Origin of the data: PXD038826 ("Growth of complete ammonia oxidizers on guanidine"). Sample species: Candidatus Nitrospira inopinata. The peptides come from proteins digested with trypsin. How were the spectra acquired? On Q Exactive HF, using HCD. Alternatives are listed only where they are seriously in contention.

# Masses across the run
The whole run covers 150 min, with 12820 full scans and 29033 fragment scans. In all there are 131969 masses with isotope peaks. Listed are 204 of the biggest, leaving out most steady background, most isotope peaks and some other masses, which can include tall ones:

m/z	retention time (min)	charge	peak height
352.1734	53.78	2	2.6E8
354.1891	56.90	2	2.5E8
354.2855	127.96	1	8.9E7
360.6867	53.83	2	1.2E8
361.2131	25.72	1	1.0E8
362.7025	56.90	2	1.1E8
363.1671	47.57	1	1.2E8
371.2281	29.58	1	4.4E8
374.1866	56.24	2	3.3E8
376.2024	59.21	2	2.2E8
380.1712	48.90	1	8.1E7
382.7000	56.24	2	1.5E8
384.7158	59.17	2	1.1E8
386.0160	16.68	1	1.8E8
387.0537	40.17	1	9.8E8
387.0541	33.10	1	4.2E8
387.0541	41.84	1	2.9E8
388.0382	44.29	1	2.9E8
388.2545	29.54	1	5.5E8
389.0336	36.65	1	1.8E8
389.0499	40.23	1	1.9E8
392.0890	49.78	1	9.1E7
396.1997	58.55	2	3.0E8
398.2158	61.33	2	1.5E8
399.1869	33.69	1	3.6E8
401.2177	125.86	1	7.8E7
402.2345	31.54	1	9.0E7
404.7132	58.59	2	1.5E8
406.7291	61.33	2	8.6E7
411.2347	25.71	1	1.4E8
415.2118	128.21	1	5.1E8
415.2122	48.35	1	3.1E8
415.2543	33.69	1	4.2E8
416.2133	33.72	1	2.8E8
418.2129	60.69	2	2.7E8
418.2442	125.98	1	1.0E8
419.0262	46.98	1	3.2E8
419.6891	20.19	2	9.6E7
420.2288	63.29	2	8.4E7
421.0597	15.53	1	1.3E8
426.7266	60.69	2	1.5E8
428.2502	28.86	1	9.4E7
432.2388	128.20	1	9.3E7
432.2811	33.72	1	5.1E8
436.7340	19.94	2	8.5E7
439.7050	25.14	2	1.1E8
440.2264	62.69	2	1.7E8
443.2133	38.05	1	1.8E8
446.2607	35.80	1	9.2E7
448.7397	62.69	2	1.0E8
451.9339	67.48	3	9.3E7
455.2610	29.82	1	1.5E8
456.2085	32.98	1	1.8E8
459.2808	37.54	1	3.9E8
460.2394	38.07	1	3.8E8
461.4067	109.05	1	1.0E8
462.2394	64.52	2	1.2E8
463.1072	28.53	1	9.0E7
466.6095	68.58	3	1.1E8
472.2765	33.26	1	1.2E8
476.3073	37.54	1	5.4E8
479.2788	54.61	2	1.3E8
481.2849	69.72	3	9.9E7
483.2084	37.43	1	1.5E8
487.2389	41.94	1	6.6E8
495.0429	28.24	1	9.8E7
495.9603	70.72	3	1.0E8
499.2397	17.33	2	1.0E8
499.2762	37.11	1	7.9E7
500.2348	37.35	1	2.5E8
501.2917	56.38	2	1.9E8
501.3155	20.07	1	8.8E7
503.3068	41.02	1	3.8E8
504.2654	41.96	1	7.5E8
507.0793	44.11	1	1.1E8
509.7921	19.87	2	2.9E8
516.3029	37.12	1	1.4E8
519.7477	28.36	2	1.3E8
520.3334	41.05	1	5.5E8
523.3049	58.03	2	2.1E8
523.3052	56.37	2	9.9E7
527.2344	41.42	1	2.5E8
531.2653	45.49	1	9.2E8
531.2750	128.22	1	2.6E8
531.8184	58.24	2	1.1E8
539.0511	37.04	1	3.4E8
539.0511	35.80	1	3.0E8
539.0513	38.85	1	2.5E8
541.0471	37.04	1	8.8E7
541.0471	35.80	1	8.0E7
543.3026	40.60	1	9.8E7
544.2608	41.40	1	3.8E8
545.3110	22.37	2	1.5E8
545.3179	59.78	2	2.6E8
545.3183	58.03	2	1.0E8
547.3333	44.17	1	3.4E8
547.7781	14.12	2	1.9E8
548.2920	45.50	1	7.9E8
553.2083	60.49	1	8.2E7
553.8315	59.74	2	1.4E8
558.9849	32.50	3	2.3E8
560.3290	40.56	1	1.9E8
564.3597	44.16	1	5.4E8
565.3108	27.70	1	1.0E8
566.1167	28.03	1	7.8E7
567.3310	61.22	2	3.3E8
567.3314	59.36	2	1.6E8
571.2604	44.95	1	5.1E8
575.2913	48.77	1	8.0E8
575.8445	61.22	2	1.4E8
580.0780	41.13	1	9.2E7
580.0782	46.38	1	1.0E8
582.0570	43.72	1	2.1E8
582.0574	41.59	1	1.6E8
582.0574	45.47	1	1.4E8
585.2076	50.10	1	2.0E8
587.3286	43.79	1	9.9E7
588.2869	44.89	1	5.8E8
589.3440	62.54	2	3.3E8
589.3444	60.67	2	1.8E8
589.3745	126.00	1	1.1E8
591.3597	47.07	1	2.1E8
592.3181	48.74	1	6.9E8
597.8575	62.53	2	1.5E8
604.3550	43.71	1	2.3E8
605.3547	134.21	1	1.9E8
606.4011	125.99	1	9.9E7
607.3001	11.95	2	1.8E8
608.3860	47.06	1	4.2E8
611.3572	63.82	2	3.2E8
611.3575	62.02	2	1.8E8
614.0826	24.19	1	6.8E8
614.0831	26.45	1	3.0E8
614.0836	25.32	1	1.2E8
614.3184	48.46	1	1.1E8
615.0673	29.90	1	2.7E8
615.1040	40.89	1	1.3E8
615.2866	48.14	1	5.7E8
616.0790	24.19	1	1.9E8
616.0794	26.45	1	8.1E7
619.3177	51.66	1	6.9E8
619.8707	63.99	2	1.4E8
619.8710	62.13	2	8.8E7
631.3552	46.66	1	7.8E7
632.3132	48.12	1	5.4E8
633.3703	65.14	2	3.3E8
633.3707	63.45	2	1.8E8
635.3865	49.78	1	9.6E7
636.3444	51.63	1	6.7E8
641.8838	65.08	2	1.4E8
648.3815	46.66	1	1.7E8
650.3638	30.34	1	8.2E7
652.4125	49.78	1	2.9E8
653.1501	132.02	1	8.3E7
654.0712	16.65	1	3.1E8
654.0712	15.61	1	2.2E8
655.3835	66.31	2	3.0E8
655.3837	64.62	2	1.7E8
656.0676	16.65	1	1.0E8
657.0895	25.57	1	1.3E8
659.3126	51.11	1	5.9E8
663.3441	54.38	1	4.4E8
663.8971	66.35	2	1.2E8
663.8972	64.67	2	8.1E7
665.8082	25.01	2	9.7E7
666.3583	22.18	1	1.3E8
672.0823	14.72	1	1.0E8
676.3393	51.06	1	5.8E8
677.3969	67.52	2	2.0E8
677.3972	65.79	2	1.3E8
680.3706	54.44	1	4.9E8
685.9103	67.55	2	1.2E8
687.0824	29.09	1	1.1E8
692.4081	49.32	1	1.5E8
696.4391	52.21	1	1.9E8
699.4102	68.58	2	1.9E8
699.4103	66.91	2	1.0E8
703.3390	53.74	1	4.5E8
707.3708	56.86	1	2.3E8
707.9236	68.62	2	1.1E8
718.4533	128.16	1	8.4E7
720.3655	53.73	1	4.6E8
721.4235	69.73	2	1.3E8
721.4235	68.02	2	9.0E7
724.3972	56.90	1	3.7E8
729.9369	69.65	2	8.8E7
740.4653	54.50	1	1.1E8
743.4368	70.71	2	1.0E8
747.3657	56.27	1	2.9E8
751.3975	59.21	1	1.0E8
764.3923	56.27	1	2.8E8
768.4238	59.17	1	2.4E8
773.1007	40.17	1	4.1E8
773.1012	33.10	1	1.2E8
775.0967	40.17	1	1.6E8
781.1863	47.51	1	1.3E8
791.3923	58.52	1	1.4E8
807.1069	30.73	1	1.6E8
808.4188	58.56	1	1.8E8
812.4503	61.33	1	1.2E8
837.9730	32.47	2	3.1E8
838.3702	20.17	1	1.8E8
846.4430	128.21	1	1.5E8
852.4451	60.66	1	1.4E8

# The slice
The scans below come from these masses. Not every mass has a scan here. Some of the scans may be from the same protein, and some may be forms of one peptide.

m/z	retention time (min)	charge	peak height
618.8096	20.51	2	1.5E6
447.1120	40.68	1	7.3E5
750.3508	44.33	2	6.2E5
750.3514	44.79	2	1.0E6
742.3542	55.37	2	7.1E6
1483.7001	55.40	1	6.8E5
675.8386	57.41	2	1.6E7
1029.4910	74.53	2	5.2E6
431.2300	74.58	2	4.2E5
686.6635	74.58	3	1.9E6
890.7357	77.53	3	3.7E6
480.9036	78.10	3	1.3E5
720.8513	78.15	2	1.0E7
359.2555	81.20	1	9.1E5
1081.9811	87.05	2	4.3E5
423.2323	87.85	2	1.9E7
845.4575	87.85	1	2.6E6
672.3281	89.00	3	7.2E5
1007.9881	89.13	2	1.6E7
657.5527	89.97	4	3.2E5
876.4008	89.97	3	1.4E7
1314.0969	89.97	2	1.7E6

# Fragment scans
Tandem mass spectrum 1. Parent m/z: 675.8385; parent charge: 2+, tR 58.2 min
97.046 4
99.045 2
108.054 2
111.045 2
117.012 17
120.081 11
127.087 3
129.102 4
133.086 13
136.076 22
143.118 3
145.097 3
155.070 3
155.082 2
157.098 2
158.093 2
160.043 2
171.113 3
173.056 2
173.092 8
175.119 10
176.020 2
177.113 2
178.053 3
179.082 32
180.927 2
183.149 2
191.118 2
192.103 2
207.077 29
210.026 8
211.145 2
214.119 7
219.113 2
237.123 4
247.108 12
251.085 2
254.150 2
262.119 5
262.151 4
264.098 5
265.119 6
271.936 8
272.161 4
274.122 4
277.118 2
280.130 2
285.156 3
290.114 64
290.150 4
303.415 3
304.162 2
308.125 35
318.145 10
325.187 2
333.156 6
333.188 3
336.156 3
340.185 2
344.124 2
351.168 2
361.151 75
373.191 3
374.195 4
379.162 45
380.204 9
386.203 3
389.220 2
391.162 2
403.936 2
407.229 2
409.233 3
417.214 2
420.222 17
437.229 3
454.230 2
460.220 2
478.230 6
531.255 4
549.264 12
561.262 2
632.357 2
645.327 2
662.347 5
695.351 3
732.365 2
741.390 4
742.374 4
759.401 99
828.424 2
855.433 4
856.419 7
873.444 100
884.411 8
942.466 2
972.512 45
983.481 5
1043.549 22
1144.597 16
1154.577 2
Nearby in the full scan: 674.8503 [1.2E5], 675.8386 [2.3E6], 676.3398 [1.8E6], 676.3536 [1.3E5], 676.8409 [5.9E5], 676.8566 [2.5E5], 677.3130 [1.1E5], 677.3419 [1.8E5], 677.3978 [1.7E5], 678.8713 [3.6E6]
Peptide: (carb)-YTAVNPLESASR (90%)
Protein: Short chain amide porin (NITINOP_2921, A0A0S4KUZ2, Candidatus Nitrospira)
Matched peaks:
m/z 175.12: y1
m/z 262.15: y2
m/z 333.19: y3
m/z 420.22: y4
m/z 549.26: y5
m/z 662.35: y6
m/z 759.40: y7
m/z 380.20: y7^2
m/z 873.44: y8
m/z 437.23: y8^2
m/z 972.51: y9
m/z 1043.55: y10
m/z 1144.60: y11
m/z 207.08: b1
m/z 308.13: b2
m/z 379.16: b3
m/z 478.23: b4
m/z 158.09: y1-NH3
m/z 531.26: y5-H2O
m/z 645.33: y6-NH3
m/z 741.39: y7-H2O
m/z 742.37: y7-NH3
m/z 855.43: y8-H2O
m/z 856.42: y8-NH3
m/z 290.11: b2-H2O
m/z 361.15: b3-H2O
m/z 460.22: b4-H2O
m/z 179.08: a1
m/z 280.13: a2
m/z 351.17: a3
m/z 143.12: internal AV-CO
m/z 145.10: internal TA-CO
m/z 155.08: internal TA-H2O
m/z 171.11: internal AV
m/z 173.09: internal TA
m/z 183.15: internal PL-CO
m/z 211.15: internal PL
m/z 214.12: internal VN
m/z 254.15: internal TAV-H2O
m/z 272.16: internal TAV
m/z 285.16: internal AVN
m/z 325.19: internal NPL
m/z 340.19: internal PLE
m/z 386.20: internal TAVN
m/z 454.23: internal NPLE
m/z 136.08: immonium Y

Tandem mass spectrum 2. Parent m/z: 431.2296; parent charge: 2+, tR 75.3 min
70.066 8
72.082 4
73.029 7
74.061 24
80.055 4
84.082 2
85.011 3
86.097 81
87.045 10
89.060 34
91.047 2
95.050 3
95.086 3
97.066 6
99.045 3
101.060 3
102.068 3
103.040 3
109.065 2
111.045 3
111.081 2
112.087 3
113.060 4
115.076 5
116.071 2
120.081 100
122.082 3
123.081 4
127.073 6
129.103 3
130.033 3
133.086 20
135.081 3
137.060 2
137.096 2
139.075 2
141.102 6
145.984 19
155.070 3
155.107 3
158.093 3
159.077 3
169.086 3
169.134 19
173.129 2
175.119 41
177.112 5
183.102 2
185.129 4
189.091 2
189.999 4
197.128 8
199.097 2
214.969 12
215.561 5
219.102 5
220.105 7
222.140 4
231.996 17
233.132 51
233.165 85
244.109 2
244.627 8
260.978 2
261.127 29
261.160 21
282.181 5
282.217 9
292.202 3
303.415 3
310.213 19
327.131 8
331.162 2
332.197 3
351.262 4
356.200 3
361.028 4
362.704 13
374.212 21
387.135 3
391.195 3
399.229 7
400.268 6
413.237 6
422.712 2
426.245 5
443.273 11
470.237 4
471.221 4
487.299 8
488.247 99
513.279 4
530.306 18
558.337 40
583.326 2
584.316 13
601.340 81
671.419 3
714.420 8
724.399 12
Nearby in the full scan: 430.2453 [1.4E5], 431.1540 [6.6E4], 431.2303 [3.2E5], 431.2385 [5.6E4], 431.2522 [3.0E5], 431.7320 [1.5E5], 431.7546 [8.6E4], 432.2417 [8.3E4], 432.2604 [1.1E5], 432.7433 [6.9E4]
Peptide: M(ox)LLPTDR (95%)
Protein: Short chain amide porin (NITINOP_2921, A0A0S4KUZ2, Candidatus Nitrospira)
Matched peaks:
m/z 175.12: y1
m/z 391.20: y3
m/z 488.25: y4
m/z 244.63: y4^2
m/z 714.42: y6
m/z 261.13: b2
m/z 374.21: b3
m/z 158.09: y1-NH3
m/z 470.24: y4-H2O
m/z 471.22: y4-NH3
m/z 583.33: y5-H2O
m/z 197.13: b2-CH4SO
m/z 310.21: b3-CH4SO
m/z 356.20: b3-H2O
m/z 233.13: a2
m/z 399.23: parent-CH4SO^2
m/z 422.71: parent-NH3^2
m/z 70.07: immonium P
m/z 74.06: immonium T
m/z 86.10: immonium L/I
m/z 112.09: immonium R-NH3

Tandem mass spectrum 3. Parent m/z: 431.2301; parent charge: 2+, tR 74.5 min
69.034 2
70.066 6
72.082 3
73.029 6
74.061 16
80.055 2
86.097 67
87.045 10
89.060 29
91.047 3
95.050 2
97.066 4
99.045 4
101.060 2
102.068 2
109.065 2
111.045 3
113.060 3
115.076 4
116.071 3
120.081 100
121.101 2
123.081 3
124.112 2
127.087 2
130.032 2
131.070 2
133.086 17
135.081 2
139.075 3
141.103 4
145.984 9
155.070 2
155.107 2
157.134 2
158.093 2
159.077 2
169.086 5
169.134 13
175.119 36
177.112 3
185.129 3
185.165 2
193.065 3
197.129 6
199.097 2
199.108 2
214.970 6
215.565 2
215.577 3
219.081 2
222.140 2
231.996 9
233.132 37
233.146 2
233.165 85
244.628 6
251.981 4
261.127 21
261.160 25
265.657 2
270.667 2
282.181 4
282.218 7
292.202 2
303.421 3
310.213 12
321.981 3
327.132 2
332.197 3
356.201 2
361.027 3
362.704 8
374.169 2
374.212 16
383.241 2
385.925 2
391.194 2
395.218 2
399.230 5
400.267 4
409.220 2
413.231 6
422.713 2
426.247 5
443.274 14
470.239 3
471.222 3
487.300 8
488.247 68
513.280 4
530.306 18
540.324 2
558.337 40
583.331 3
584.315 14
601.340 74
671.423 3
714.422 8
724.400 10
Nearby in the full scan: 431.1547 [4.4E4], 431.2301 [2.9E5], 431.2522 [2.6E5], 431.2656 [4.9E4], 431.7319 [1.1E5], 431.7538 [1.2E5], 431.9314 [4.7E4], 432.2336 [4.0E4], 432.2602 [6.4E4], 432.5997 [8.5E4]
The same precursor as scan 2. Shared peaks include that scan's b2, b3, y1, y3, y4, y4^2 and y6.
Peptide: M(ox)LLPTDR (95%)
Protein: Short chain amide porin (NITINOP_2921, A0A0S4KUZ2, Candidatus Nitrospira)
Matched peaks:
m/z 175.12: y1
m/z 391.19: y3
m/z 488.25: y4
m/z 244.63: y4^2
m/z 714.42: y6
m/z 261.13: b2
m/z 374.21: b3
m/z 158.09: y1-NH3
m/z 374.17: y3-NH3
m/z 470.24: y4-H2O
m/z 471.22: y4-NH3
m/z 197.13: b2-CH4SO
m/z 310.21: b3-CH4SO
m/z 356.20: b3-H2O
m/z 233.13: a2
m/z 399.23: parent-CH4SO^2
m/z 422.71: parent-NH3^2
m/z 70.07: immonium P
m/z 74.06: immonium T
m/z 86.10: immonium L/I

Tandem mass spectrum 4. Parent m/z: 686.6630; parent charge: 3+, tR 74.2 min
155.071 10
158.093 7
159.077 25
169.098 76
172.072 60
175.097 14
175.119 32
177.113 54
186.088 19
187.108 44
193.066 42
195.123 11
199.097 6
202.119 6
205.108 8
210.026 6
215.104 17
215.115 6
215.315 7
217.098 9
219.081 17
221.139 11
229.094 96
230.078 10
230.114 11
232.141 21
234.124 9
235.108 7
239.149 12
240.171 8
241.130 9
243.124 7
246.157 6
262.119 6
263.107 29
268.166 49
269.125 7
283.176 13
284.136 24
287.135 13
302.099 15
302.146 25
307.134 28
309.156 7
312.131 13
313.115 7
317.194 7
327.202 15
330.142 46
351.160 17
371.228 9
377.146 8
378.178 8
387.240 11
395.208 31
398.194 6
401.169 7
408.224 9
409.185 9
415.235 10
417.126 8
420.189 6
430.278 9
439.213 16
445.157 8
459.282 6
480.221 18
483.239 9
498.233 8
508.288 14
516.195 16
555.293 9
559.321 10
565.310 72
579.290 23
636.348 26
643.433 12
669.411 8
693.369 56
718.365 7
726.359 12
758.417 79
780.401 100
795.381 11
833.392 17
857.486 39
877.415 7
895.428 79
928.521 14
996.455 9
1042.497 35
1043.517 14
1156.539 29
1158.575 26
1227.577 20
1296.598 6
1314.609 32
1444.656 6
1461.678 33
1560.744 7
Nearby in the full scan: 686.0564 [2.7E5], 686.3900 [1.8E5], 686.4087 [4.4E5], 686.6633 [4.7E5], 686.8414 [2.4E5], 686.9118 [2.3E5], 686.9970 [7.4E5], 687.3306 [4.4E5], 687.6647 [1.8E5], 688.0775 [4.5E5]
Peptide: (carb)-GAGTPAVFSANFDSGAGLYGR (75%)
Protein: Short chain amide porin (NITINOP_2921, A0A0S4KUZ2, Candidatus Nitrospira), if the peptide is right
Matched peaks:
m/z 175.12: y1
m/z 232.14: y2
m/z 395.21: y3
m/z 508.29: y4
m/z 565.31: y5
m/z 636.35: y6
m/z 693.37: y7
m/z 780.40: y8
m/z 895.43: y9
m/z 1042.50: y10
m/z 1156.54: y11
m/z 1227.58: y12
m/z 1314.61: y13
m/z 1461.68: y14
m/z 1560.74: y15
m/z 172.07: b2
m/z 229.09: b3
m/z 330.14: b4
m/z 498.23: b6
m/z 158.09: y1-NH3
m/z 215.12: y2-NH3
m/z 378.18: y3-NH3
m/z 877.42: y9-H2O
m/z 439.21: y9-H2O^2
m/z 1296.60: y13-H2O
m/z 1444.66: y14-NH3
m/z 312.13: b4-H2O
m/z 409.19: b5-H2O
m/z 480.22: b6-H2O
m/z 579.29: b7-H2O
m/z 726.36: b8-H2O
m/z 302.15: a4
m/z 159.08: internal GT
m/z 169.10: internal PA
m/z 186.09: internal AN
m/z 217.10: internal FS-H2O
m/z 230.11: internal AGT
m/z 234.12: internal NF-CO
m/z 235.11: internal FS
m/z 262.12: internal NF
m/z 268.17: internal PAV
m/z 377.15: internal NFD
m/z 415.24: internal PAVF
m/z 420.19: internal FSAN

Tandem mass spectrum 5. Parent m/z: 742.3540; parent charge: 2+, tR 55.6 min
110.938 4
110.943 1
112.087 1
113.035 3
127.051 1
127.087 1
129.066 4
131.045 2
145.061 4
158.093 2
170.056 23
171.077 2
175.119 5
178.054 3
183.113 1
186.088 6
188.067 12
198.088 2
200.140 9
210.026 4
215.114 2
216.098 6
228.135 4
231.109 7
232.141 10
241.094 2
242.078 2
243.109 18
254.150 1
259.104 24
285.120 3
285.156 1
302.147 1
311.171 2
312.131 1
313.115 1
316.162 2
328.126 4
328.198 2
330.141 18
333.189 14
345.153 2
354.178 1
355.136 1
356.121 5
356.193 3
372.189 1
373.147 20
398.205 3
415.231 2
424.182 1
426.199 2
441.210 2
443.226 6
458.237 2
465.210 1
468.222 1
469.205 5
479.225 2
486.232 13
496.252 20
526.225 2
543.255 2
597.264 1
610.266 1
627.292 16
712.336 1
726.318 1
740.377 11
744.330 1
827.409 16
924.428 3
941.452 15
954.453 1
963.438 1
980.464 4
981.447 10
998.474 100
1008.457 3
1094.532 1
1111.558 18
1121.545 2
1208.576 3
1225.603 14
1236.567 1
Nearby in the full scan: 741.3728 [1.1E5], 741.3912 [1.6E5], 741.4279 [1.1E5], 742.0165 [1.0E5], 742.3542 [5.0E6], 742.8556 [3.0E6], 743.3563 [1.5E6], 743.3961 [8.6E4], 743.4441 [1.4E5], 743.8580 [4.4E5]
Peptide: (carb)-SGANIGNSLMYTGR (80%)
Protein: Short chain amide porin (NITINOP_2921, A0A0S4KUZ2, Candidatus Nitrospira), if the peptide is right
Matched peaks:
m/z 175.12: y1
m/z 232.14: y2
m/z 333.19: y3
m/z 496.25: y4
m/z 627.29: y5
m/z 740.38: y6
m/z 827.41: y7
m/z 941.45: y8
m/z 998.47: y9
m/z 1111.56: y10
m/z 1225.60: y11
m/z 131.05: b1
m/z 188.07: b2
m/z 259.10: b3
m/z 373.15: b4
m/z 486.23: b5
m/z 543.26: b6
m/z 744.33: b8
m/z 158.09: y1-NH3
m/z 215.11: y2-NH3
m/z 316.16: y3-NH3
m/z 479.23: y4-NH3
m/z 610.27: y5-NH3
m/z 924.43: y8-NH3
m/z 980.46: y9-H2O
m/z 981.45: y9-NH3
m/z 1094.53: y10-NH3
m/z 1208.58: y11-NH3
m/z 170.06: b2-H2O
m/z 241.09: b3-H2O
m/z 355.14: b4-H2O
m/z 356.12: b4-NH3
m/z 468.22: b5-H2O
m/z 469.21: b5-NH3
m/z 526.23: b6-NH3
m/z 726.32: b8-H2O
m/z 231.11: a3
m/z 345.15: a4
m/z 458.24: a5
m/z 129.07: internal GA
m/z 186.09: internal AN
m/z 200.14: internal NI-CO
m/z 228.14: internal NI
m/z 243.11: internal GAN
m/z 285.16: internal NIG
m/z 356.19: internal GANI
m/z 372.19: internal IGNS
m/z 112.09: immonium R-NH3

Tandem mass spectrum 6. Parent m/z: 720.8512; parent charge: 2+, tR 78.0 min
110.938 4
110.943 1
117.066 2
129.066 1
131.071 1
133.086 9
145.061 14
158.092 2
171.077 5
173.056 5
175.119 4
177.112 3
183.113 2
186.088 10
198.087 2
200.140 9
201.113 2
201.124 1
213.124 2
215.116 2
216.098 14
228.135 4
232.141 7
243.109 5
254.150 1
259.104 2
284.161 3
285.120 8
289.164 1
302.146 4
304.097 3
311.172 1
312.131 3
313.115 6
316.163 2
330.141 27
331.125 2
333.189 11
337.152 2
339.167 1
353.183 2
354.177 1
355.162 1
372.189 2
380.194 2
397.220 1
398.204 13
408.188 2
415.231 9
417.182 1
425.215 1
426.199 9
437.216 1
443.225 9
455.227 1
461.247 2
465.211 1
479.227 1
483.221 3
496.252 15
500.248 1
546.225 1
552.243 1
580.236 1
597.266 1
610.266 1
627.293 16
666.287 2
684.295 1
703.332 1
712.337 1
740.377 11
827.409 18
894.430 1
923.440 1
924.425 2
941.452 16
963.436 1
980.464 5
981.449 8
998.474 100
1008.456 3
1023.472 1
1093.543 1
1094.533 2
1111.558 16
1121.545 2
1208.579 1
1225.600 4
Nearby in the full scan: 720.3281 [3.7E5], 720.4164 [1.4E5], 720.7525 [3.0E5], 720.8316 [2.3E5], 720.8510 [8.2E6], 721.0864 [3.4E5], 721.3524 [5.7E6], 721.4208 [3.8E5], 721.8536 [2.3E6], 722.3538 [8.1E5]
Peptide: SGANIGNSLMYTGR (99%)
Protein: Short chain amide porin (NITINOP_2921, A0A0S4KUZ2, Candidatus Nitrospira)
Matched peaks:
m/z 175.12: y1
m/z 232.14: y2
m/z 333.19: y3
m/z 496.25: y4
m/z 627.29: y5
m/z 740.38: y6
m/z 827.41: y7
m/z 941.45: y8
m/z 998.47: y9
m/z 1111.56: y10
m/z 1225.60: y11
m/z 145.06: b2
m/z 216.10: b3
m/z 330.14: b4
m/z 443.23: b5
m/z 500.25: b6
m/z 158.09: y1-NH3
m/z 215.12: y2-NH3
m/z 316.16: y3-NH3
m/z 479.23: y4-NH3
m/z 610.27: y5-NH3
m/z 923.44: y8-H2O
m/z 924.43: y8-NH3
m/z 980.46: y9-H2O
m/z 981.45: y9-NH3
m/z 1093.54: y10-H2O
m/z 1094.53: y10-NH3
m/z 1208.58: y11-NH3
m/z 198.09: b3-H2O
m/z 312.13: b4-H2O
m/z 313.12: b4-NH3
m/z 425.22: b5-H2O
m/z 426.20: b5-NH3
m/z 483.22: b6-NH3
m/z 597.27: b7-NH3
m/z 684.30: b8-NH3
m/z 117.07: a2
m/z 302.15: a4
m/z 415.23: a5
m/z 712.34: parent-NH3^2
m/z 129.07: internal GA
m/z 183.11: internal SL-H2O
m/z 186.09: internal AN
m/z 200.14: internal NI-CO
m/z 201.12: internal SL
m/z 228.14: internal NI
m/z 243.11: internal GAN
m/z 259.10: internal GNS
m/z 372.19: internal IGNS

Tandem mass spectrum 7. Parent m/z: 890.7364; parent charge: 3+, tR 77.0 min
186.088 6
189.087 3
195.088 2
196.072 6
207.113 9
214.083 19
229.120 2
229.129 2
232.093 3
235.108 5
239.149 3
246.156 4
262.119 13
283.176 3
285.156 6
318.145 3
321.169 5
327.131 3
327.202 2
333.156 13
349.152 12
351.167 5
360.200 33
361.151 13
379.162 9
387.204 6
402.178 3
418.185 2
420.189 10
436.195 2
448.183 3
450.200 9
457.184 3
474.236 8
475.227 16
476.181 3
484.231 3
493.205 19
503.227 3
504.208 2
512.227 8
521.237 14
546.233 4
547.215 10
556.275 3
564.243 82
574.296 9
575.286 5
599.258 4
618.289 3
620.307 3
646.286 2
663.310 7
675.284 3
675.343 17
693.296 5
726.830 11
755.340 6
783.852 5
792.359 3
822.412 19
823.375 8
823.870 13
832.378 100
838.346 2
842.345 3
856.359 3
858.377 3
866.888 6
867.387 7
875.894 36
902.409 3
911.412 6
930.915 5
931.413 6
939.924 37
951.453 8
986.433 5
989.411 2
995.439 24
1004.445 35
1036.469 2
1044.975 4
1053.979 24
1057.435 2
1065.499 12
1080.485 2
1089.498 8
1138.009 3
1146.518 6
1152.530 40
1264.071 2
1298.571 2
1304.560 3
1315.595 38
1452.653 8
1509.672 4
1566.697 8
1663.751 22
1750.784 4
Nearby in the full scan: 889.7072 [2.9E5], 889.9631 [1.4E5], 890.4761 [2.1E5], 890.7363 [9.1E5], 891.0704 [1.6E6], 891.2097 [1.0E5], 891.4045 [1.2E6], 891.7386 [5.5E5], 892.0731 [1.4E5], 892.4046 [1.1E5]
Peptide: (carb)-TSFNAVEGASPGGHYSNEFTVDNAR (80%)
Protein: Short chain amide porin (NITINOP_2921, A0A0S4KUZ2, Candidatus Nitrospira), if the peptide is right
Matched peaks:
m/z 246.16: y2
m/z 360.20: y3
m/z 475.23: y4
m/z 574.30: y5
m/z 675.34: y6
m/z 822.41: y7
m/z 951.45: y8
m/z 1065.50: y9
m/z 1152.53: y10
m/z 1315.60: y11
m/z 1452.65: y12
m/z 726.83: y12^2
m/z 1509.67: y13
m/z 755.34: y13^2
m/z 1566.70: y14
m/z 783.85: y14^2
m/z 1663.75: y15
m/z 832.38: y15^2
m/z 1750.78: y16
m/z 875.89: y16^2
m/z 911.41: y17^2
m/z 939.92: y18^2
m/z 1004.45: y19^2
m/z 1053.98: y20^2
m/z 1089.50: y21^2
m/z 1146.52: y22^2
m/z 232.09: b2
m/z 379.16: b3
m/z 493.21: b4
m/z 564.24: b5
m/z 663.31: b6
m/z 792.36: b7
m/z 229.13: y2-NH3
m/z 1298.57: y11-NH3
m/z 823.38: y15-H2O^2
m/z 823.87: y15-NH3^2
m/z 866.89: y16-H2O^2
m/z 867.39: y16-NH3^2
m/z 930.92: y18-H2O^2
m/z 931.41: y18-NH3^2
m/z 995.44: y19-H2O^2
m/z 1044.98: y20-H2O^2
m/z 1080.49: y21-H2O^2
m/z 1138.01: y22-NH3^2
m/z 214.08: b2-H2O
m/z 361.15: b3-H2O
m/z 476.18: b4-NH3
m/z 546.23: b5-H2O
m/z 547.22: b5-NH3
m/z 646.29: b6-NH3
m/z 902.41: b9-H2O
m/z 351.17: a3
m/z 186.09: internal NA
m/z 195.09: internal GH
m/z 207.11: internal SF-CO
m/z 229.12: internal VE
m/z 235.11: internal SF
m/z 262.12: internal FN
m/z 285.16: internal NAV
m/z 333.16: internal FNA
m/z 349.15: internal SFN
m/z 420.19: internal SFNA
m/z 512.23: internal PGGHY
m/z 599.26: internal PGGHYS

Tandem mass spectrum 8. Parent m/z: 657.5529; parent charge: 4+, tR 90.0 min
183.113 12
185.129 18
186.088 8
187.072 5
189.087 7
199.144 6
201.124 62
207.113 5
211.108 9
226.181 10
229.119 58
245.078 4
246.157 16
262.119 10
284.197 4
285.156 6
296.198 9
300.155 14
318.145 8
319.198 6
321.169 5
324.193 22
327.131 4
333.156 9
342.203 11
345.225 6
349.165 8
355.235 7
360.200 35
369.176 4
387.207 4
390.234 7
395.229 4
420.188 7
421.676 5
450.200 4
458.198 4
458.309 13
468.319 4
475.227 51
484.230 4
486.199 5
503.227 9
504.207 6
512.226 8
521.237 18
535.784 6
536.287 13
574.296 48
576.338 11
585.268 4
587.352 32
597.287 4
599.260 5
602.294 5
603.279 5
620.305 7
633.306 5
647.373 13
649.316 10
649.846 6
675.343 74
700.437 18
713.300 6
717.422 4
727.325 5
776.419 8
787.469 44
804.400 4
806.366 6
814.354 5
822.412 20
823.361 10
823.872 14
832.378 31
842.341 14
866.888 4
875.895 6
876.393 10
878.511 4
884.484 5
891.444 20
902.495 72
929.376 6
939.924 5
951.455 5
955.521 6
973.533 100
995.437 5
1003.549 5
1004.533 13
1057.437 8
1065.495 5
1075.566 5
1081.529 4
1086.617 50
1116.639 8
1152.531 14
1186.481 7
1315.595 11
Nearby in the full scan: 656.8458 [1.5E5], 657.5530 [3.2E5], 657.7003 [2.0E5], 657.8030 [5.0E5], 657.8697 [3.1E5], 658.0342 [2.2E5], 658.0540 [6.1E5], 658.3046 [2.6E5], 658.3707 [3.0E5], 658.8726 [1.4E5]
Peptide: TSFNAVEGASPGGHYSNEFTVDNAR (99%)
Protein: Short chain amide porin (NITINOP_2921, A0A0S4KUZ2, Candidatus Nitrospira)
Matched peaks:
m/z 246.16: y2
m/z 360.20: y3
m/z 475.23: y4
m/z 574.30: y5
m/z 675.34: y6
m/z 822.41: y7
m/z 951.46: y8
m/z 1065.50: y9
m/z 1152.53: y10
m/z 1315.60: y11
m/z 832.38: y15^2
m/z 875.90: y16^2
m/z 939.92: y18^2
m/z 189.09: b2
m/z 450.20: b4
m/z 521.24: b5
m/z 620.31: b6
m/z 806.37: b8
m/z 458.20: y4-NH3
m/z 804.40: y7-H2O
m/z 823.87: y15-NH3^2
m/z 866.89: y16-H2O^2
m/z 995.44: y19-H2O^2
m/z 318.15: b3-H2O
m/z 503.23: b5-H2O
m/z 504.21: b5-NH3
m/z 602.29: b6-H2O
m/z 603.28: b6-NH3
m/z 876.39: parent^3
m/z 285.16: internal NAV
m/z 300.16: internal AVE
m/z 333.16: internal FNA
m/z 349.17: internal PGGH
m/z 420.19: internal SFNA
m/z 512.23: internal PGGHY
m/z 599.26: internal PGGHYS

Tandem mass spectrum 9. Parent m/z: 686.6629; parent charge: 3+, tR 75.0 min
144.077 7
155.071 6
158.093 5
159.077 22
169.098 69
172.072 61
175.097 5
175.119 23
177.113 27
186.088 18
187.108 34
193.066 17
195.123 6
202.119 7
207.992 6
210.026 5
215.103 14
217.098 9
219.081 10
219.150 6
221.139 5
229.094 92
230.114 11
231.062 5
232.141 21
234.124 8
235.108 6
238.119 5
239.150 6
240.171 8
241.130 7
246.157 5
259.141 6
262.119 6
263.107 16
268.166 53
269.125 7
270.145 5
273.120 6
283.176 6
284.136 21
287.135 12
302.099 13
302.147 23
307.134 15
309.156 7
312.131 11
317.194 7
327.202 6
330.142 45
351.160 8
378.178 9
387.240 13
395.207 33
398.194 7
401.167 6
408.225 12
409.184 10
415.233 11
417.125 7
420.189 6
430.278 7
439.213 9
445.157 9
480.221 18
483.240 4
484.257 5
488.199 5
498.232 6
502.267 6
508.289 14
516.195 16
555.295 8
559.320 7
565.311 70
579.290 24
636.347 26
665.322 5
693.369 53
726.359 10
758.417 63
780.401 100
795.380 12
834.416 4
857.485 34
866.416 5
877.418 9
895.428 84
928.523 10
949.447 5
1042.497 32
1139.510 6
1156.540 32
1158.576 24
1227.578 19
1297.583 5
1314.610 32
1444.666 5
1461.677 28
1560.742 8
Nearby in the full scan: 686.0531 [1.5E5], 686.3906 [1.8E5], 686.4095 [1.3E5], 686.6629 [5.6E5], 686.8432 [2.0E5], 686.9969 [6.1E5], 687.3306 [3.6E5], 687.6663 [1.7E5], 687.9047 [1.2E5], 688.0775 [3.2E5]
Peptide: (carb)-GAGTPAVFSANFDSGAGLYGR (80%)
Protein: Short chain amide porin (NITINOP_2921, A0A0S4KUZ2, Candidatus Nitrospira), if the peptide is right
Matched peaks:
m/z 175.12: y1
m/z 232.14: y2
m/z 395.21: y3
m/z 508.29: y4
m/z 565.31: y5
m/z 636.35: y6
m/z 693.37: y7
m/z 780.40: y8
m/z 895.43: y9
m/z 1042.50: y10
m/z 1156.54: y11
m/z 1227.58: y12
m/z 1314.61: y13
m/z 1461.68: y14
m/z 1560.74: y15
m/z 172.07: b2
m/z 229.09: b3
m/z 330.14: b4
m/z 498.23: b6
m/z 158.09: y1-NH3
m/z 378.18: y3-NH3
m/z 877.42: y9-H2O
m/z 439.21: y9-H2O^2
m/z 1139.51: y11-NH3
m/z 1297.58: y13-NH3
m/z 312.13: b4-H2O
m/z 409.18: b5-H2O
m/z 480.22: b6-H2O
m/z 579.29: b7-H2O
m/z 726.36: b8-H2O
m/z 144.08: a2
m/z 302.15: a4
m/z 159.08: internal GT
m/z 169.10: internal PA
m/z 186.09: internal AN
m/z 217.10: internal FS-H2O
m/z 230.11: internal AGT
m/z 234.12: internal NF-CO
m/z 235.11: internal FS
m/z 262.12: internal NF
m/z 268.17: internal PAV
m/z 270.15: internal TPA
m/z 273.12: internal SAN
m/z 415.23: internal PAVF
m/z 420.19: internal FSAN
m/z 502.27: internal PAVFS

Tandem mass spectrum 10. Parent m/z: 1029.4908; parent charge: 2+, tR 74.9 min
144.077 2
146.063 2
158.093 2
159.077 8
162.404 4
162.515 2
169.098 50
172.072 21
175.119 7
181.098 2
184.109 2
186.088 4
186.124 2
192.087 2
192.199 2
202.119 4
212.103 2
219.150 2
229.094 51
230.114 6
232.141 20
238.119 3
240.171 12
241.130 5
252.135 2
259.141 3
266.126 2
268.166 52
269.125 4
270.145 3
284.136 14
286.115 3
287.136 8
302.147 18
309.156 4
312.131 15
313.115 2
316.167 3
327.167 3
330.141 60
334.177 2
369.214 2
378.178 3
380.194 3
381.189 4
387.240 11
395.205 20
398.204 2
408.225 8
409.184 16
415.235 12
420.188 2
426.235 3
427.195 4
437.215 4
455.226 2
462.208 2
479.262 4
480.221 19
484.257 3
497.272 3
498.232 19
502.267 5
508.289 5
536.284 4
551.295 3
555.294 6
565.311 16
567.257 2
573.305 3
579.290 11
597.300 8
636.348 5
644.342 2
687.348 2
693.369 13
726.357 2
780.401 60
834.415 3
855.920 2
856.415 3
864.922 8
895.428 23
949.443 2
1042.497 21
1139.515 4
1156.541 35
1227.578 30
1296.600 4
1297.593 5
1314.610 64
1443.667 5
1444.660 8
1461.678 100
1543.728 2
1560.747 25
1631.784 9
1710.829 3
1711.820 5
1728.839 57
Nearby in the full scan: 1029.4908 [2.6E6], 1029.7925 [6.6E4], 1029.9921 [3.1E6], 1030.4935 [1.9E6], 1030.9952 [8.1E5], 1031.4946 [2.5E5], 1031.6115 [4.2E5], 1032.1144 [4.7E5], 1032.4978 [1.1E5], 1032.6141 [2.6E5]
Peptide: (carb)-GAGTPAVFSANFDSGAGLYGR (85%)
Protein: Short chain amide porin (NITINOP_2921, A0A0S4KUZ2, Candidatus Nitrospira)
Matched peaks:
m/z 175.12: y1
m/z 232.14: y2
m/z 395.21: y3
m/z 508.29: y4
m/z 565.31: y5
m/z 636.35: y6
m/z 693.37: y7
m/z 780.40: y8
m/z 895.43: y9
m/z 1042.50: y10
m/z 1156.54: y11
m/z 1227.58: y12
m/z 1314.61: y13
m/z 1461.68: y14
m/z 1560.75: y15
m/z 1631.78: y16
m/z 1728.84: y17
m/z 864.92: y17^2
m/z 172.07: b2
m/z 229.09: b3
m/z 330.14: b4
m/z 427.20: b5
m/z 498.23: b6
m/z 597.30: b7
m/z 158.09: y1-NH3
m/z 378.18: y3-NH3
m/z 1139.52: y11-NH3
m/z 1296.60: y13-H2O
m/z 1297.59: y13-NH3
m/z 1443.67: y14-H2O
m/z 1444.66: y14-NH3
m/z 1543.73: y15-NH3
m/z 1710.83: y17-H2O
m/z 1711.82: y17-NH3
m/z 855.92: y17-H2O^2
m/z 856.42: y17-NH3^2
m/z 312.13: b4-H2O
m/z 409.18: b5-H2O
m/z 480.22: b6-H2O
m/z 579.29: b7-H2O
m/z 726.36: b8-H2O
m/z 144.08: a2
m/z 302.15: a4
m/z 159.08: internal GT
m/z 169.10: internal PA
m/z 186.09: internal AN
m/z 212.10: internal AGT-H2O
m/z 230.11: internal AGT
m/z 252.14: internal TPA-H2O
m/z 268.17: internal PAV
m/z 270.15: internal TPA
m/z 316.17: internal VFS-H2O
m/z 327.17: internal AGTP
m/z 334.18: internal VFS
m/z 369.21: internal TPAV
m/z 415.24: internal PAVF
m/z 420.19: internal FSAN
m/z 502.27: internal PAVFS
m/z 573.31: internal PAVFSA

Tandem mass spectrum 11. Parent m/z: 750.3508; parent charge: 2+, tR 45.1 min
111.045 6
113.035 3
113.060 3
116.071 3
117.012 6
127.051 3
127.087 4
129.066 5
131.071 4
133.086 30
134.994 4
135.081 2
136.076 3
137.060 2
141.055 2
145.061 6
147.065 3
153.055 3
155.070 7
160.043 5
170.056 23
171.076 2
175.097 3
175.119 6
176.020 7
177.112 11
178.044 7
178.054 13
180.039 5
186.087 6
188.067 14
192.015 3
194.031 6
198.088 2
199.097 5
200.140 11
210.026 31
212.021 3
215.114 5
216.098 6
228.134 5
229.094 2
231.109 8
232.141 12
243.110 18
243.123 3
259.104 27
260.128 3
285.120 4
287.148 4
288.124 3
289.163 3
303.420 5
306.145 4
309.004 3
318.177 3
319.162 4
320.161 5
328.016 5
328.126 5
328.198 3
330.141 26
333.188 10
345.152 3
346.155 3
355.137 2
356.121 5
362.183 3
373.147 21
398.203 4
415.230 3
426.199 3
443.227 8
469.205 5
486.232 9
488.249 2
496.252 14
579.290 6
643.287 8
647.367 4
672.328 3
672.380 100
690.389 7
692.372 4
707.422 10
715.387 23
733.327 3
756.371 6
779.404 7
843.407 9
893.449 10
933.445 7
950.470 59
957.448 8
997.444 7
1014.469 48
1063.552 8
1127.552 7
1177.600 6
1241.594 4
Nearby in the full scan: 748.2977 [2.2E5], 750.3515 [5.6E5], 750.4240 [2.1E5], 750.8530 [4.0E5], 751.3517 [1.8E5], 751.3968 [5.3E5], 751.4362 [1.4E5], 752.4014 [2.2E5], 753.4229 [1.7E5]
Relative to scan 6, this peptide measures about 59.00 Da heavier. Recurring here: scan 6's y1, y2, y3 and y4.
Peptide: (carb)-SGANIGNSLM(ox)YTGR (80%)
Protein: Short chain amide porin (NITINOP_2921, A0A0S4KUZ2, Candidatus Nitrospira), if the peptide is right
Matched peaks:
m/z 175.12: y1
m/z 232.14: y2
m/z 333.19: y3
m/z 496.25: y4
m/z 643.29: y5
m/z 756.37: y6
m/z 843.41: y7
m/z 957.45: y8
m/z 1014.47: y9
m/z 1127.55: y10
m/z 1241.59: y11
m/z 188.07: b2
m/z 259.10: b3
m/z 373.15: b4
m/z 486.23: b5
m/z 215.11: y2-NH3
m/z 579.29: y5-CH4SO
m/z 692.37: y6-CH4SO
m/z 779.40: y7-CH4SO
m/z 893.45: y8-CH4SO
m/z 950.47: y9-CH4SO
m/z 997.44: y9-NH3
m/z 1063.55: y10-CH4SO
m/z 1177.60: y11-CH4SO
m/z 170.06: b2-H2O
m/z 355.14: b4-H2O
m/z 356.12: b4-NH3
m/z 469.21: b5-NH3
m/z 231.11: a3
m/z 345.15: a4
m/z 243.11: internal GAN
m/z 136.08: immonium Y

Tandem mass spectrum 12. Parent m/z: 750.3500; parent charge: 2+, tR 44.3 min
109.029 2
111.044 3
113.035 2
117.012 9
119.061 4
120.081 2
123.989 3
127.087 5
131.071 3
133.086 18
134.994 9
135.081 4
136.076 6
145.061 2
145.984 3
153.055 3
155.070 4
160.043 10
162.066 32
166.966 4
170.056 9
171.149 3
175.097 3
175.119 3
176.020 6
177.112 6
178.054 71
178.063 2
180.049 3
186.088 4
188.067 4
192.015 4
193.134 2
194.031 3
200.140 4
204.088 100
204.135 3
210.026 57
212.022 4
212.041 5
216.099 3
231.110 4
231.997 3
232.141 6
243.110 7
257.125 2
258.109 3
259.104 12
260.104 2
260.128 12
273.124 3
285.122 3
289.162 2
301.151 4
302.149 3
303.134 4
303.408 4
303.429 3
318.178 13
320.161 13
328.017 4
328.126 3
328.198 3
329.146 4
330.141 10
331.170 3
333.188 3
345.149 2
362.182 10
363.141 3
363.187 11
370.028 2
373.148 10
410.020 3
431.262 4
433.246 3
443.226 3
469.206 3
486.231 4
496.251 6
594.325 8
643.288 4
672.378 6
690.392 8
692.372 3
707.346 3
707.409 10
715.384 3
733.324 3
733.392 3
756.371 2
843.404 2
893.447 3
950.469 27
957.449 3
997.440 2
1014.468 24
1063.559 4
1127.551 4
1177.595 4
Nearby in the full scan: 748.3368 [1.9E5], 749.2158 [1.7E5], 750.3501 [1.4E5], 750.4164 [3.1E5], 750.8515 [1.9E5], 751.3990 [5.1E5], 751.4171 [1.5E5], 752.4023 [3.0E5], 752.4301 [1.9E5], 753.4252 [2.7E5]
Peptide: (carb)-SGANIGNSLM(ox)YTGR (40%)
Protein: Short chain amide porin (NITINOP_2921, A0A0S4KUZ2, Candidatus Nitrospira), if the peptide is right
Matched peaks:
m/z 175.12: y1
m/z 232.14: y2
m/z 333.19: y3
m/z 496.25: y4
m/z 643.29: y5
m/z 756.37: y6
m/z 843.40: y7
m/z 957.45: y8
m/z 1014.47: y9
m/z 1127.55: y10
m/z 188.07: b2
m/z 259.10: b3
m/z 373.15: b4
m/z 486.23: b5
m/z 692.37: y6-CH4SO
m/z 893.45: y8-CH4SO
m/z 950.47: y9-CH4SO
m/z 997.44: y9-NH3
m/z 1063.56: y10-CH4SO
m/z 1177.60: y11-CH4SO
m/z 170.06: b2-H2O
m/z 469.21: b5-NH3
m/z 231.11: a3
m/z 345.15: a4
m/z 136.08: immonium Y

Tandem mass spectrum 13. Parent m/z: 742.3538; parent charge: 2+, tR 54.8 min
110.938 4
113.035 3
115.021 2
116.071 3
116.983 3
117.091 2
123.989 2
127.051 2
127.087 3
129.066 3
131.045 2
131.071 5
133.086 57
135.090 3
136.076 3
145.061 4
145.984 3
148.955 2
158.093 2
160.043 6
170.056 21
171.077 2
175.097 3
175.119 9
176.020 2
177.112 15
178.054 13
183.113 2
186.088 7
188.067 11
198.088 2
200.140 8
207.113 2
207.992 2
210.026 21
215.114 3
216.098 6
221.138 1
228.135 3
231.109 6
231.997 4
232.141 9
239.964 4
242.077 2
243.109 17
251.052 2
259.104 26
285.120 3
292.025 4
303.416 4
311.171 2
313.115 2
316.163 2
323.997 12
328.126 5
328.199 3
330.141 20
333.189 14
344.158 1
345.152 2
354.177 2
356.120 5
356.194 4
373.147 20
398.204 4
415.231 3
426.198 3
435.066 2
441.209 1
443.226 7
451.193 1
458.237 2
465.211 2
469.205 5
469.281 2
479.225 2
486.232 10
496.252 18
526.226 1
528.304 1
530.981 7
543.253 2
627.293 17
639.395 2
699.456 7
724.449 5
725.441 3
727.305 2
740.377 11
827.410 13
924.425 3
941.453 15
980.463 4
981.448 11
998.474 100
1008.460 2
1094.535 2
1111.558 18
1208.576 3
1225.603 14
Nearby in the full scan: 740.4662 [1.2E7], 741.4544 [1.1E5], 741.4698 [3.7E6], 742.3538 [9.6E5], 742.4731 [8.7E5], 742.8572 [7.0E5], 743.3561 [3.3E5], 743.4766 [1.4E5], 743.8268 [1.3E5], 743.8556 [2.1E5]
Compared with scan 6, this peptide measures about 43.01 Da heavier. Recurring here: that scan's y4, y5, y6, y7, y8, y9, y10 and y11. Shifted by that mass: that scan's b2 to 188.07, b3 to 259.10, b4 to 373.15, b5 to 486.23, b6 to 543.25.
Peptide: (carb)-SGANIGNSLMYTGR (85%)
Protein: Short chain amide porin (NITINOP_2921, A0A0S4KUZ2, Candidatus Nitrospira)
Matched peaks:
m/z 175.12: y1
m/z 232.14: y2
m/z 333.19: y3
m/z 496.25: y4
m/z 627.29: y5
m/z 740.38: y6
m/z 827.41: y7
m/z 941.45: y8
m/z 998.47: y9
m/z 1111.56: y10
m/z 1225.60: y11
m/z 131.05: b1
m/z 188.07: b2
m/z 259.10: b3
m/z 373.15: b4
m/z 486.23: b5
m/z 543.25: b6
m/z 158.09: y1-NH3
m/z 215.11: y2-NH3
m/z 316.16: y3-NH3
m/z 479.23: y4-NH3
m/z 924.43: y8-NH3
m/z 980.46: y9-H2O
m/z 981.45: y9-NH3
m/z 1094.54: y10-NH3
m/z 1208.58: y11-NH3
m/z 170.06: b2-H2O
m/z 356.12: b4-NH3
m/z 469.21: b5-NH3
m/z 526.23: b6-NH3
m/z 727.31: b8-NH3
m/z 231.11: a3
m/z 345.15: a4
m/z 458.24: a5
m/z 129.07: internal GA
m/z 186.09: internal AN
m/z 200.14: internal NI-CO
m/z 228.14: internal NI
m/z 243.11: internal GAN
m/z 356.19: internal GANI
m/z 136.08: immonium Y

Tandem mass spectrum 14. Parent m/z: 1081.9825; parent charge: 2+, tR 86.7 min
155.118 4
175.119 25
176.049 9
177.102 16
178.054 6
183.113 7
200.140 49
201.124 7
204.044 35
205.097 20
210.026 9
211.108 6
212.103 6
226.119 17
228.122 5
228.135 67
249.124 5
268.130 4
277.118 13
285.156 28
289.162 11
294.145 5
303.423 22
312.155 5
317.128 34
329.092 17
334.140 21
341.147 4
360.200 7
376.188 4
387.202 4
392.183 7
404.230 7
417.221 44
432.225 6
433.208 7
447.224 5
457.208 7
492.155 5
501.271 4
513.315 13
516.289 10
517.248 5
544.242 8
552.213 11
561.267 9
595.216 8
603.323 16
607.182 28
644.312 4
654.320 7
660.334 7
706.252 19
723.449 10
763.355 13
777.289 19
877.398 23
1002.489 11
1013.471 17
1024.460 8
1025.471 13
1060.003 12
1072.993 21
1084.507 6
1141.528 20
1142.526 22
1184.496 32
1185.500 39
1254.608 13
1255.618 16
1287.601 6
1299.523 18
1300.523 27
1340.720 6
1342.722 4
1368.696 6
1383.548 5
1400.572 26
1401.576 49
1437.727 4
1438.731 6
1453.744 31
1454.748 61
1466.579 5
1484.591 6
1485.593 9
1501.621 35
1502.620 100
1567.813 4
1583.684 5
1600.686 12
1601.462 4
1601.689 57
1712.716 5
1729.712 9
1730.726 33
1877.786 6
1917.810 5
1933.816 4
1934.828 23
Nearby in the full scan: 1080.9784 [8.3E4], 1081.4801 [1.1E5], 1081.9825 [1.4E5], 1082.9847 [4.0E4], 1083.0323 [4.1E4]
Peptide: NIGFEVTTDC(cam)FNC(cam)SVGANR as its M+2 isotope (99%)
Protein: Short chain amide porin (NITINOP_2921, A0A0S4KUZ2, Candidatus Nitrospira)
Matched peaks:
m/z 175.12: y1
m/z 289.16: y2
m/z 360.20: y3
m/z 417.22: y4
m/z 516.29: y5
m/z 603.32: y6
m/z 763.36: y7
m/z 877.40: y8
m/z 1024.46: y9
m/z 1184.50: y10
m/z 1299.52: y11
m/z 1400.57: y12
m/z 1501.62: y13
m/z 1600.69: y14
m/z 1933.82: y17
m/z 228.14: b2
m/z 285.16: b3
m/z 432.23: b4
m/z 561.27: b5
m/z 660.33: b6
m/z 1383.55: y12-NH3
m/z 1484.59: y13-NH3
m/z 1712.72: y15-NH3
m/z 211.11: b2-NH3
m/z 268.13: b3-NH3
m/z 544.24: b5-NH3
m/z 200.14: a2
m/z 404.23: a4
m/z 334.14: internal GFE
m/z 376.19: internal FEV
m/z 433.21: internal GFEV
m/z 447.22: internal IGFE
m/z 1025.47: y9 M+1
m/z 1185.50: y10 M+1
m/z 1300.52: y11 M+1
m/z 1401.58: y12 M+1
m/z 1485.59: y13-NH3 M+1
m/z 1502.62: y13 M+1
m/z 1601.69: y14 M+1
m/z 1934.83: y17 M+1

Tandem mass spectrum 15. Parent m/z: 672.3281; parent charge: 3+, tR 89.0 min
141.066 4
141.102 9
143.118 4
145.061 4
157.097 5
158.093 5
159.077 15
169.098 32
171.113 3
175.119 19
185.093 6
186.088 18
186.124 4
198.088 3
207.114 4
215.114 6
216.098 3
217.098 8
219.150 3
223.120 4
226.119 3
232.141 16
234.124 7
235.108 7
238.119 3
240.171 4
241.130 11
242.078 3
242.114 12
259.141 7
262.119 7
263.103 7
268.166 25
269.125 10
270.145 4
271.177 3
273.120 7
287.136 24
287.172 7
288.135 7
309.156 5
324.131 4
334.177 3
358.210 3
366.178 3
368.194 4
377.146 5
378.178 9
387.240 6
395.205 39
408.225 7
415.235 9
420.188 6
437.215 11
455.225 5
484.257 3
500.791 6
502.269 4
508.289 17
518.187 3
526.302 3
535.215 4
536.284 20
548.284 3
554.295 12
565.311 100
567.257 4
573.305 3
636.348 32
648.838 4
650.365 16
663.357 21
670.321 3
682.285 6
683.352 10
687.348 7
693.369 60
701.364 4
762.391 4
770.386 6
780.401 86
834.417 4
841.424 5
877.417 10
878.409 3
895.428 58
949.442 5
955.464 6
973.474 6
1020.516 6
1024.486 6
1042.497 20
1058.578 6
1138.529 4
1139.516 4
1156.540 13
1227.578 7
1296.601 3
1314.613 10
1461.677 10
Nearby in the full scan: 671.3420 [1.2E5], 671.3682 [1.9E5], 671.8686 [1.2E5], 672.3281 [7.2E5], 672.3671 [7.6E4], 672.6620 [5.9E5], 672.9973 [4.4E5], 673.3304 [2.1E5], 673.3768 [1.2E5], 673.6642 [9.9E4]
Compared with scan 10, the neutral mass is about 43.00 Da lighter. Recurring here: that scan's y7, y8, y9, y10, y11, y12, y13 and y14. Shifted by that mass: scan 10's b3 to 186.09, b4 to 287.14, b6 to 455.23, b7 to 554.30.
Peptide: GAGTPAVFSANFDSGAGLYGR (99%)
Protein: Short chain amide porin (NITINOP_2921, A0A0S4KUZ2, Candidatus Nitrospira)
Matched peaks:
m/z 175.12: y1
m/z 232.14: y2
m/z 395.21: y3
m/z 508.29: y4
m/z 565.31: y5
m/z 636.35: y6
m/z 693.37: y7
m/z 780.40: y8
m/z 895.43: y9
m/z 1042.50: y10
m/z 1156.54: y11
m/z 1227.58: y12
m/z 1314.61: y13
m/z 1461.68: y14
m/z 186.09: b3
m/z 287.14: b4
m/z 455.23: b6
m/z 554.30: b7
m/z 701.36: b8
m/z 973.47: b11
m/z 215.11: y2-NH3
m/z 378.18: y3-NH3
m/z 548.28: y5-NH3
m/z 762.39: y8-H2O
m/z 877.42: y9-H2O
m/z 878.41: y9-NH3
m/z 1024.49: y10-H2O
m/z 1138.53: y11-H2O
m/z 1139.52: y11-NH3
m/z 1296.60: y13-H2O
m/z 269.13: b4-H2O
m/z 366.18: b5-H2O
m/z 437.22: b6-H2O
m/z 536.28: b7-H2O
m/z 683.35: b8-H2O
m/z 770.39: b9-H2O
m/z 841.42: b10-H2O
m/z 955.46: b11-H2O
m/z 158.09: a3
m/z 259.14: a4
m/z 526.30: a7
m/z 141.07: internal GT-H2O
m/z 141.10: internal PA-CO
m/z 143.12: internal AV-CO
m/z 145.06: internal SG
m/z 159.08: internal GT
m/z 169.10: internal PA
m/z 171.11: internal AV
m/z 198.09: internal SGA-H2O
m/z 207.11: internal FS-CO
m/z 216.10: internal SGA
m/z 217.10: internal FS-H2O
m/z 234.12: internal NF-CO
m/z 235.11: internal FS
m/z 262.12: internal NF
m/z 263.10: internal FD
m/z 268.17: internal PAV
m/z 270.15: internal TPA
m/z 273.12: internal SAN
m/z 334.18: internal VFS
m/z 377.15: internal NFD
m/z 415.24: internal PAVF
m/z 420.19: internal FSAN
m/z 502.27: internal PAVFS
m/z 573.31: internal PAVFSA

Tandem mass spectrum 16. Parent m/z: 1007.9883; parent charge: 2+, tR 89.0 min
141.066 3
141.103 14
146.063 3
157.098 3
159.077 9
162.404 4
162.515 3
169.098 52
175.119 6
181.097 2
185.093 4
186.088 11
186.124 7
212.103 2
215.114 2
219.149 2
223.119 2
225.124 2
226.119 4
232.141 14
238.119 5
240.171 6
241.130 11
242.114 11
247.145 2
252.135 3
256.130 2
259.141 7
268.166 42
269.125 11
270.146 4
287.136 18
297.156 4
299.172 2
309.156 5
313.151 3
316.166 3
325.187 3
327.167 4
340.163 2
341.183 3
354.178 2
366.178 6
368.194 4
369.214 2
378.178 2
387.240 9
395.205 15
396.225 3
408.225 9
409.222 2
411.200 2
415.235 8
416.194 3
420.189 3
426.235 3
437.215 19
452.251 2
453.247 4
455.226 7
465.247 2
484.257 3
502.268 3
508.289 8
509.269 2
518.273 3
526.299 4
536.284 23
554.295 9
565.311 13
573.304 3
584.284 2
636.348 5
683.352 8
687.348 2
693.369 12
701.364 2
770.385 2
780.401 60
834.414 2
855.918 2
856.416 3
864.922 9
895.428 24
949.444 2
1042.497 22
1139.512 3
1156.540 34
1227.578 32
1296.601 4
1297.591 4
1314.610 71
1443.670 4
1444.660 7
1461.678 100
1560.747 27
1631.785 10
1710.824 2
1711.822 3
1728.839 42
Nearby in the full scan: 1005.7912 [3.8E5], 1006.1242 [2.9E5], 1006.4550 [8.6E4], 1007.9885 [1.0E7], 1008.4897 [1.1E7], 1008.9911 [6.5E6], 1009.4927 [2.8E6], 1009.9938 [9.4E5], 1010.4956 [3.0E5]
Same neutral mass as scan 15, in a different charge state and at about the same time. The peaks in common include that scan's y7, y8, y9, y10, y11, y12, y13 and y14.
Peptide: GAGTPAVFSANFDSGAGLYGR (99%)
Protein: Short chain amide porin (NITINOP_2921, A0A0S4KUZ2, Candidatus Nitrospira)
Matched peaks:
m/z 175.12: y1
m/z 232.14: y2
m/z 395.21: y3
m/z 508.29: y4
m/z 565.31: y5
m/z 636.35: y6
m/z 693.37: y7
m/z 780.40: y8
m/z 895.43: y9
m/z 1042.50: y10
m/z 1156.54: y11
m/z 1227.58: y12
m/z 1314.61: y13
m/z 1461.68: y14
m/z 1560.75: y15
m/z 1631.79: y16
m/z 1728.84: y17
m/z 864.92: y17^2
m/z 186.09: b3
m/z 287.14: b4
m/z 455.23: b6
m/z 554.30: b7
m/z 701.36: b8
m/z 215.11: y2-NH3
m/z 378.18: y3-NH3
m/z 1139.51: y11-NH3
m/z 1296.60: y13-H2O
m/z 1297.59: y13-NH3
m/z 1443.67: y14-H2O
m/z 1444.66: y14-NH3
m/z 1710.82: y17-H2O
m/z 1711.82: y17-NH3
m/z 855.92: y17-H2O^2
m/z 856.42: y17-NH3^2
m/z 269.13: b4-H2O
m/z 366.18: b5-H2O
m/z 437.22: b6-H2O
m/z 536.28: b7-H2O
m/z 683.35: b8-H2O
m/z 770.39: b9-H2O
m/z 259.14: a4
m/z 526.30: a7
m/z 141.07: internal GT-H2O
m/z 141.10: internal PA-CO
m/z 159.08: internal GT
m/z 169.10: internal PA
m/z 219.15: internal VF-CO
m/z 238.12: internal GTP-H2O
m/z 247.15: internal VF
m/z 252.14: internal TPA-H2O
m/z 256.13: internal GTP
m/z 268.17: internal PAV
m/z 270.15: internal TPA
m/z 299.17: internal GAGL
m/z 327.17: internal AGTP
m/z 369.21: internal TPAV
m/z 415.24: internal PAVF
m/z 420.19: internal FSAN
m/z 502.27: internal PAVFS
m/z 573.30: internal PAVFSA

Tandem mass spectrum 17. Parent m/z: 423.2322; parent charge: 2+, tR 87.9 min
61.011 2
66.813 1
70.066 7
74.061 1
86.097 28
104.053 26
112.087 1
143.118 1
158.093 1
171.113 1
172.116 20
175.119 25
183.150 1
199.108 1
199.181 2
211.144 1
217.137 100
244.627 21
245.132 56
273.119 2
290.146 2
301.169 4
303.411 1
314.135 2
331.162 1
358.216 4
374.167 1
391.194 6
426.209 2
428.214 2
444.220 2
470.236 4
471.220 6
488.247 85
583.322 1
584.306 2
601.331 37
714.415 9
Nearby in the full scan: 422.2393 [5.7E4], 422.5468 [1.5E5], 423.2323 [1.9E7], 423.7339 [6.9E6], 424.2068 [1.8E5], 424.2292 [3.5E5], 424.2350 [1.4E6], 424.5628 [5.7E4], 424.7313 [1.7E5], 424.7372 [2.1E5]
Compared with scan 2, this peptide measures about 15.99 Da lighter. Recurring here: scan 2's y1, y3, y4, y4^2 and y6. Shifted by that mass: scan 2's b2 to 245.13, b3 to 358.22.
Peptide: MLLPTDR (99%)
Protein: Short chain amide porin (NITINOP_2921, A0A0S4KUZ2, Candidatus Nitrospira)
Matched peaks:
m/z 175.12: y1
m/z 290.15: y2
m/z 391.19: y3
m/z 488.25: y4
m/z 244.63: y4^2
m/z 601.33: y5
m/z 301.17: y5^2
m/z 714.42: y6
m/z 245.13: b2
m/z 358.22: b3
m/z 158.09: y1-NH3
m/z 273.12: y2-NH3
m/z 374.17: y3-NH3
m/z 470.24: y4-H2O
m/z 471.22: y4-NH3
m/z 583.32: y5-H2O
m/z 584.31: y5-NH3
m/z 217.14: a2
m/z 171.11: internal PT-CO
m/z 183.15: internal LP-CO
m/z 199.11: internal PT
m/z 211.14: internal LP
m/z 314.14: internal PTD
m/z 70.07: immonium P
m/z 74.06: immonium T
m/z 86.10: immonium L/I
m/z 104.05: immonium M
m/z 112.09: immonium R-NH3

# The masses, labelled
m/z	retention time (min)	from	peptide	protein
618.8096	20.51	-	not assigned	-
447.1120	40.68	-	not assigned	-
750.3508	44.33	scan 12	(carb)-SGANIGNSLM(ox)YTGR (only a guess)	Short chain amide porin (A0A0S4KUZ2), if the peptide is right
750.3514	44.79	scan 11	(carb)-SGANIGNSLM(ox)YTGR (uncertain)	Short chain amide porin (A0A0S4KUZ2), if the peptide is right
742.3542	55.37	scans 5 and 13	(carb)-SGANIGNSLMYTGR	Short chain amide porin (A0A0S4KUZ2)
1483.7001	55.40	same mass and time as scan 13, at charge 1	(carb)-SGANIGNSLMYTGR	Short chain amide porin (A0A0S4KUZ2)
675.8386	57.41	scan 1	(carb)-YTAVNPLESASR	Short chain amide porin (A0A0S4KUZ2)
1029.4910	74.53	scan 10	(carb)-GAGTPAVFSANFDSGAGLYGR	Short chain amide porin (A0A0S4KUZ2)
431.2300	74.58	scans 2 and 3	M(ox)LLPTDR	Short chain amide porin (A0A0S4KUZ2)
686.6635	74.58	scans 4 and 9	(carb)-GAGTPAVFSANFDSGAGLYGR (uncertain)	Short chain amide porin (A0A0S4KUZ2), if the peptide is right
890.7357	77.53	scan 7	(carb)-TSFNAVEGASPGGHYSNEFTVDNAR (uncertain)	Short chain amide porin (A0A0S4KUZ2), if the peptide is right
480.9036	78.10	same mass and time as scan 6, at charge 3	SGANIGNSLMYTGR	Short chain amide porin (A0A0S4KUZ2)
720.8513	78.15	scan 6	SGANIGNSLMYTGR	Short chain amide porin (A0A0S4KUZ2)
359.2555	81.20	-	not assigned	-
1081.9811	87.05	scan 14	NIGFEVTTDC(cam)FNC(cam)SVGANR as its M+2 isotope	Short chain amide porin (A0A0S4KUZ2)
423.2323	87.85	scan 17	MLLPTDR	Short chain amide porin (A0A0S4KUZ2)
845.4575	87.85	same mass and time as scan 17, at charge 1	MLLPTDR	Short chain amide porin (A0A0S4KUZ2)
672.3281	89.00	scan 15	GAGTPAVFSANFDSGAGLYGR	Short chain amide porin (A0A0S4KUZ2)
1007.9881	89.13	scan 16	GAGTPAVFSANFDSGAGLYGR	Short chain amide porin (A0A0S4KUZ2)
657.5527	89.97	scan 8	TSFNAVEGASPGGHYSNEFTVDNAR	Short chain amide porin (A0A0S4KUZ2)
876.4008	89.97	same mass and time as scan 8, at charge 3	TSFNAVEGASPGGHYSNEFTVDNAR	Short chain amide porin (A0A0S4KUZ2)
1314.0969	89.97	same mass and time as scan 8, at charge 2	TSFNAVEGASPGGHYSNEFTVDNAR	Short chain amide porin (A0A0S4KUZ2)

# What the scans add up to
- Scans 1, 2, 3, 6, 8, 10, 13, 14, 15, 16 and 17: 6 peptides of Short chain amide porin (NITINOP_2921, A0A0S4KUZ2, Candidatus Nitrospira). These scans cover residues 54-78, 88-106, 153-159, 176-196, 225-238 and 370-381 of its 435 residues. Scans 4, 5, 7, 9, 11 and 12 may belong here too.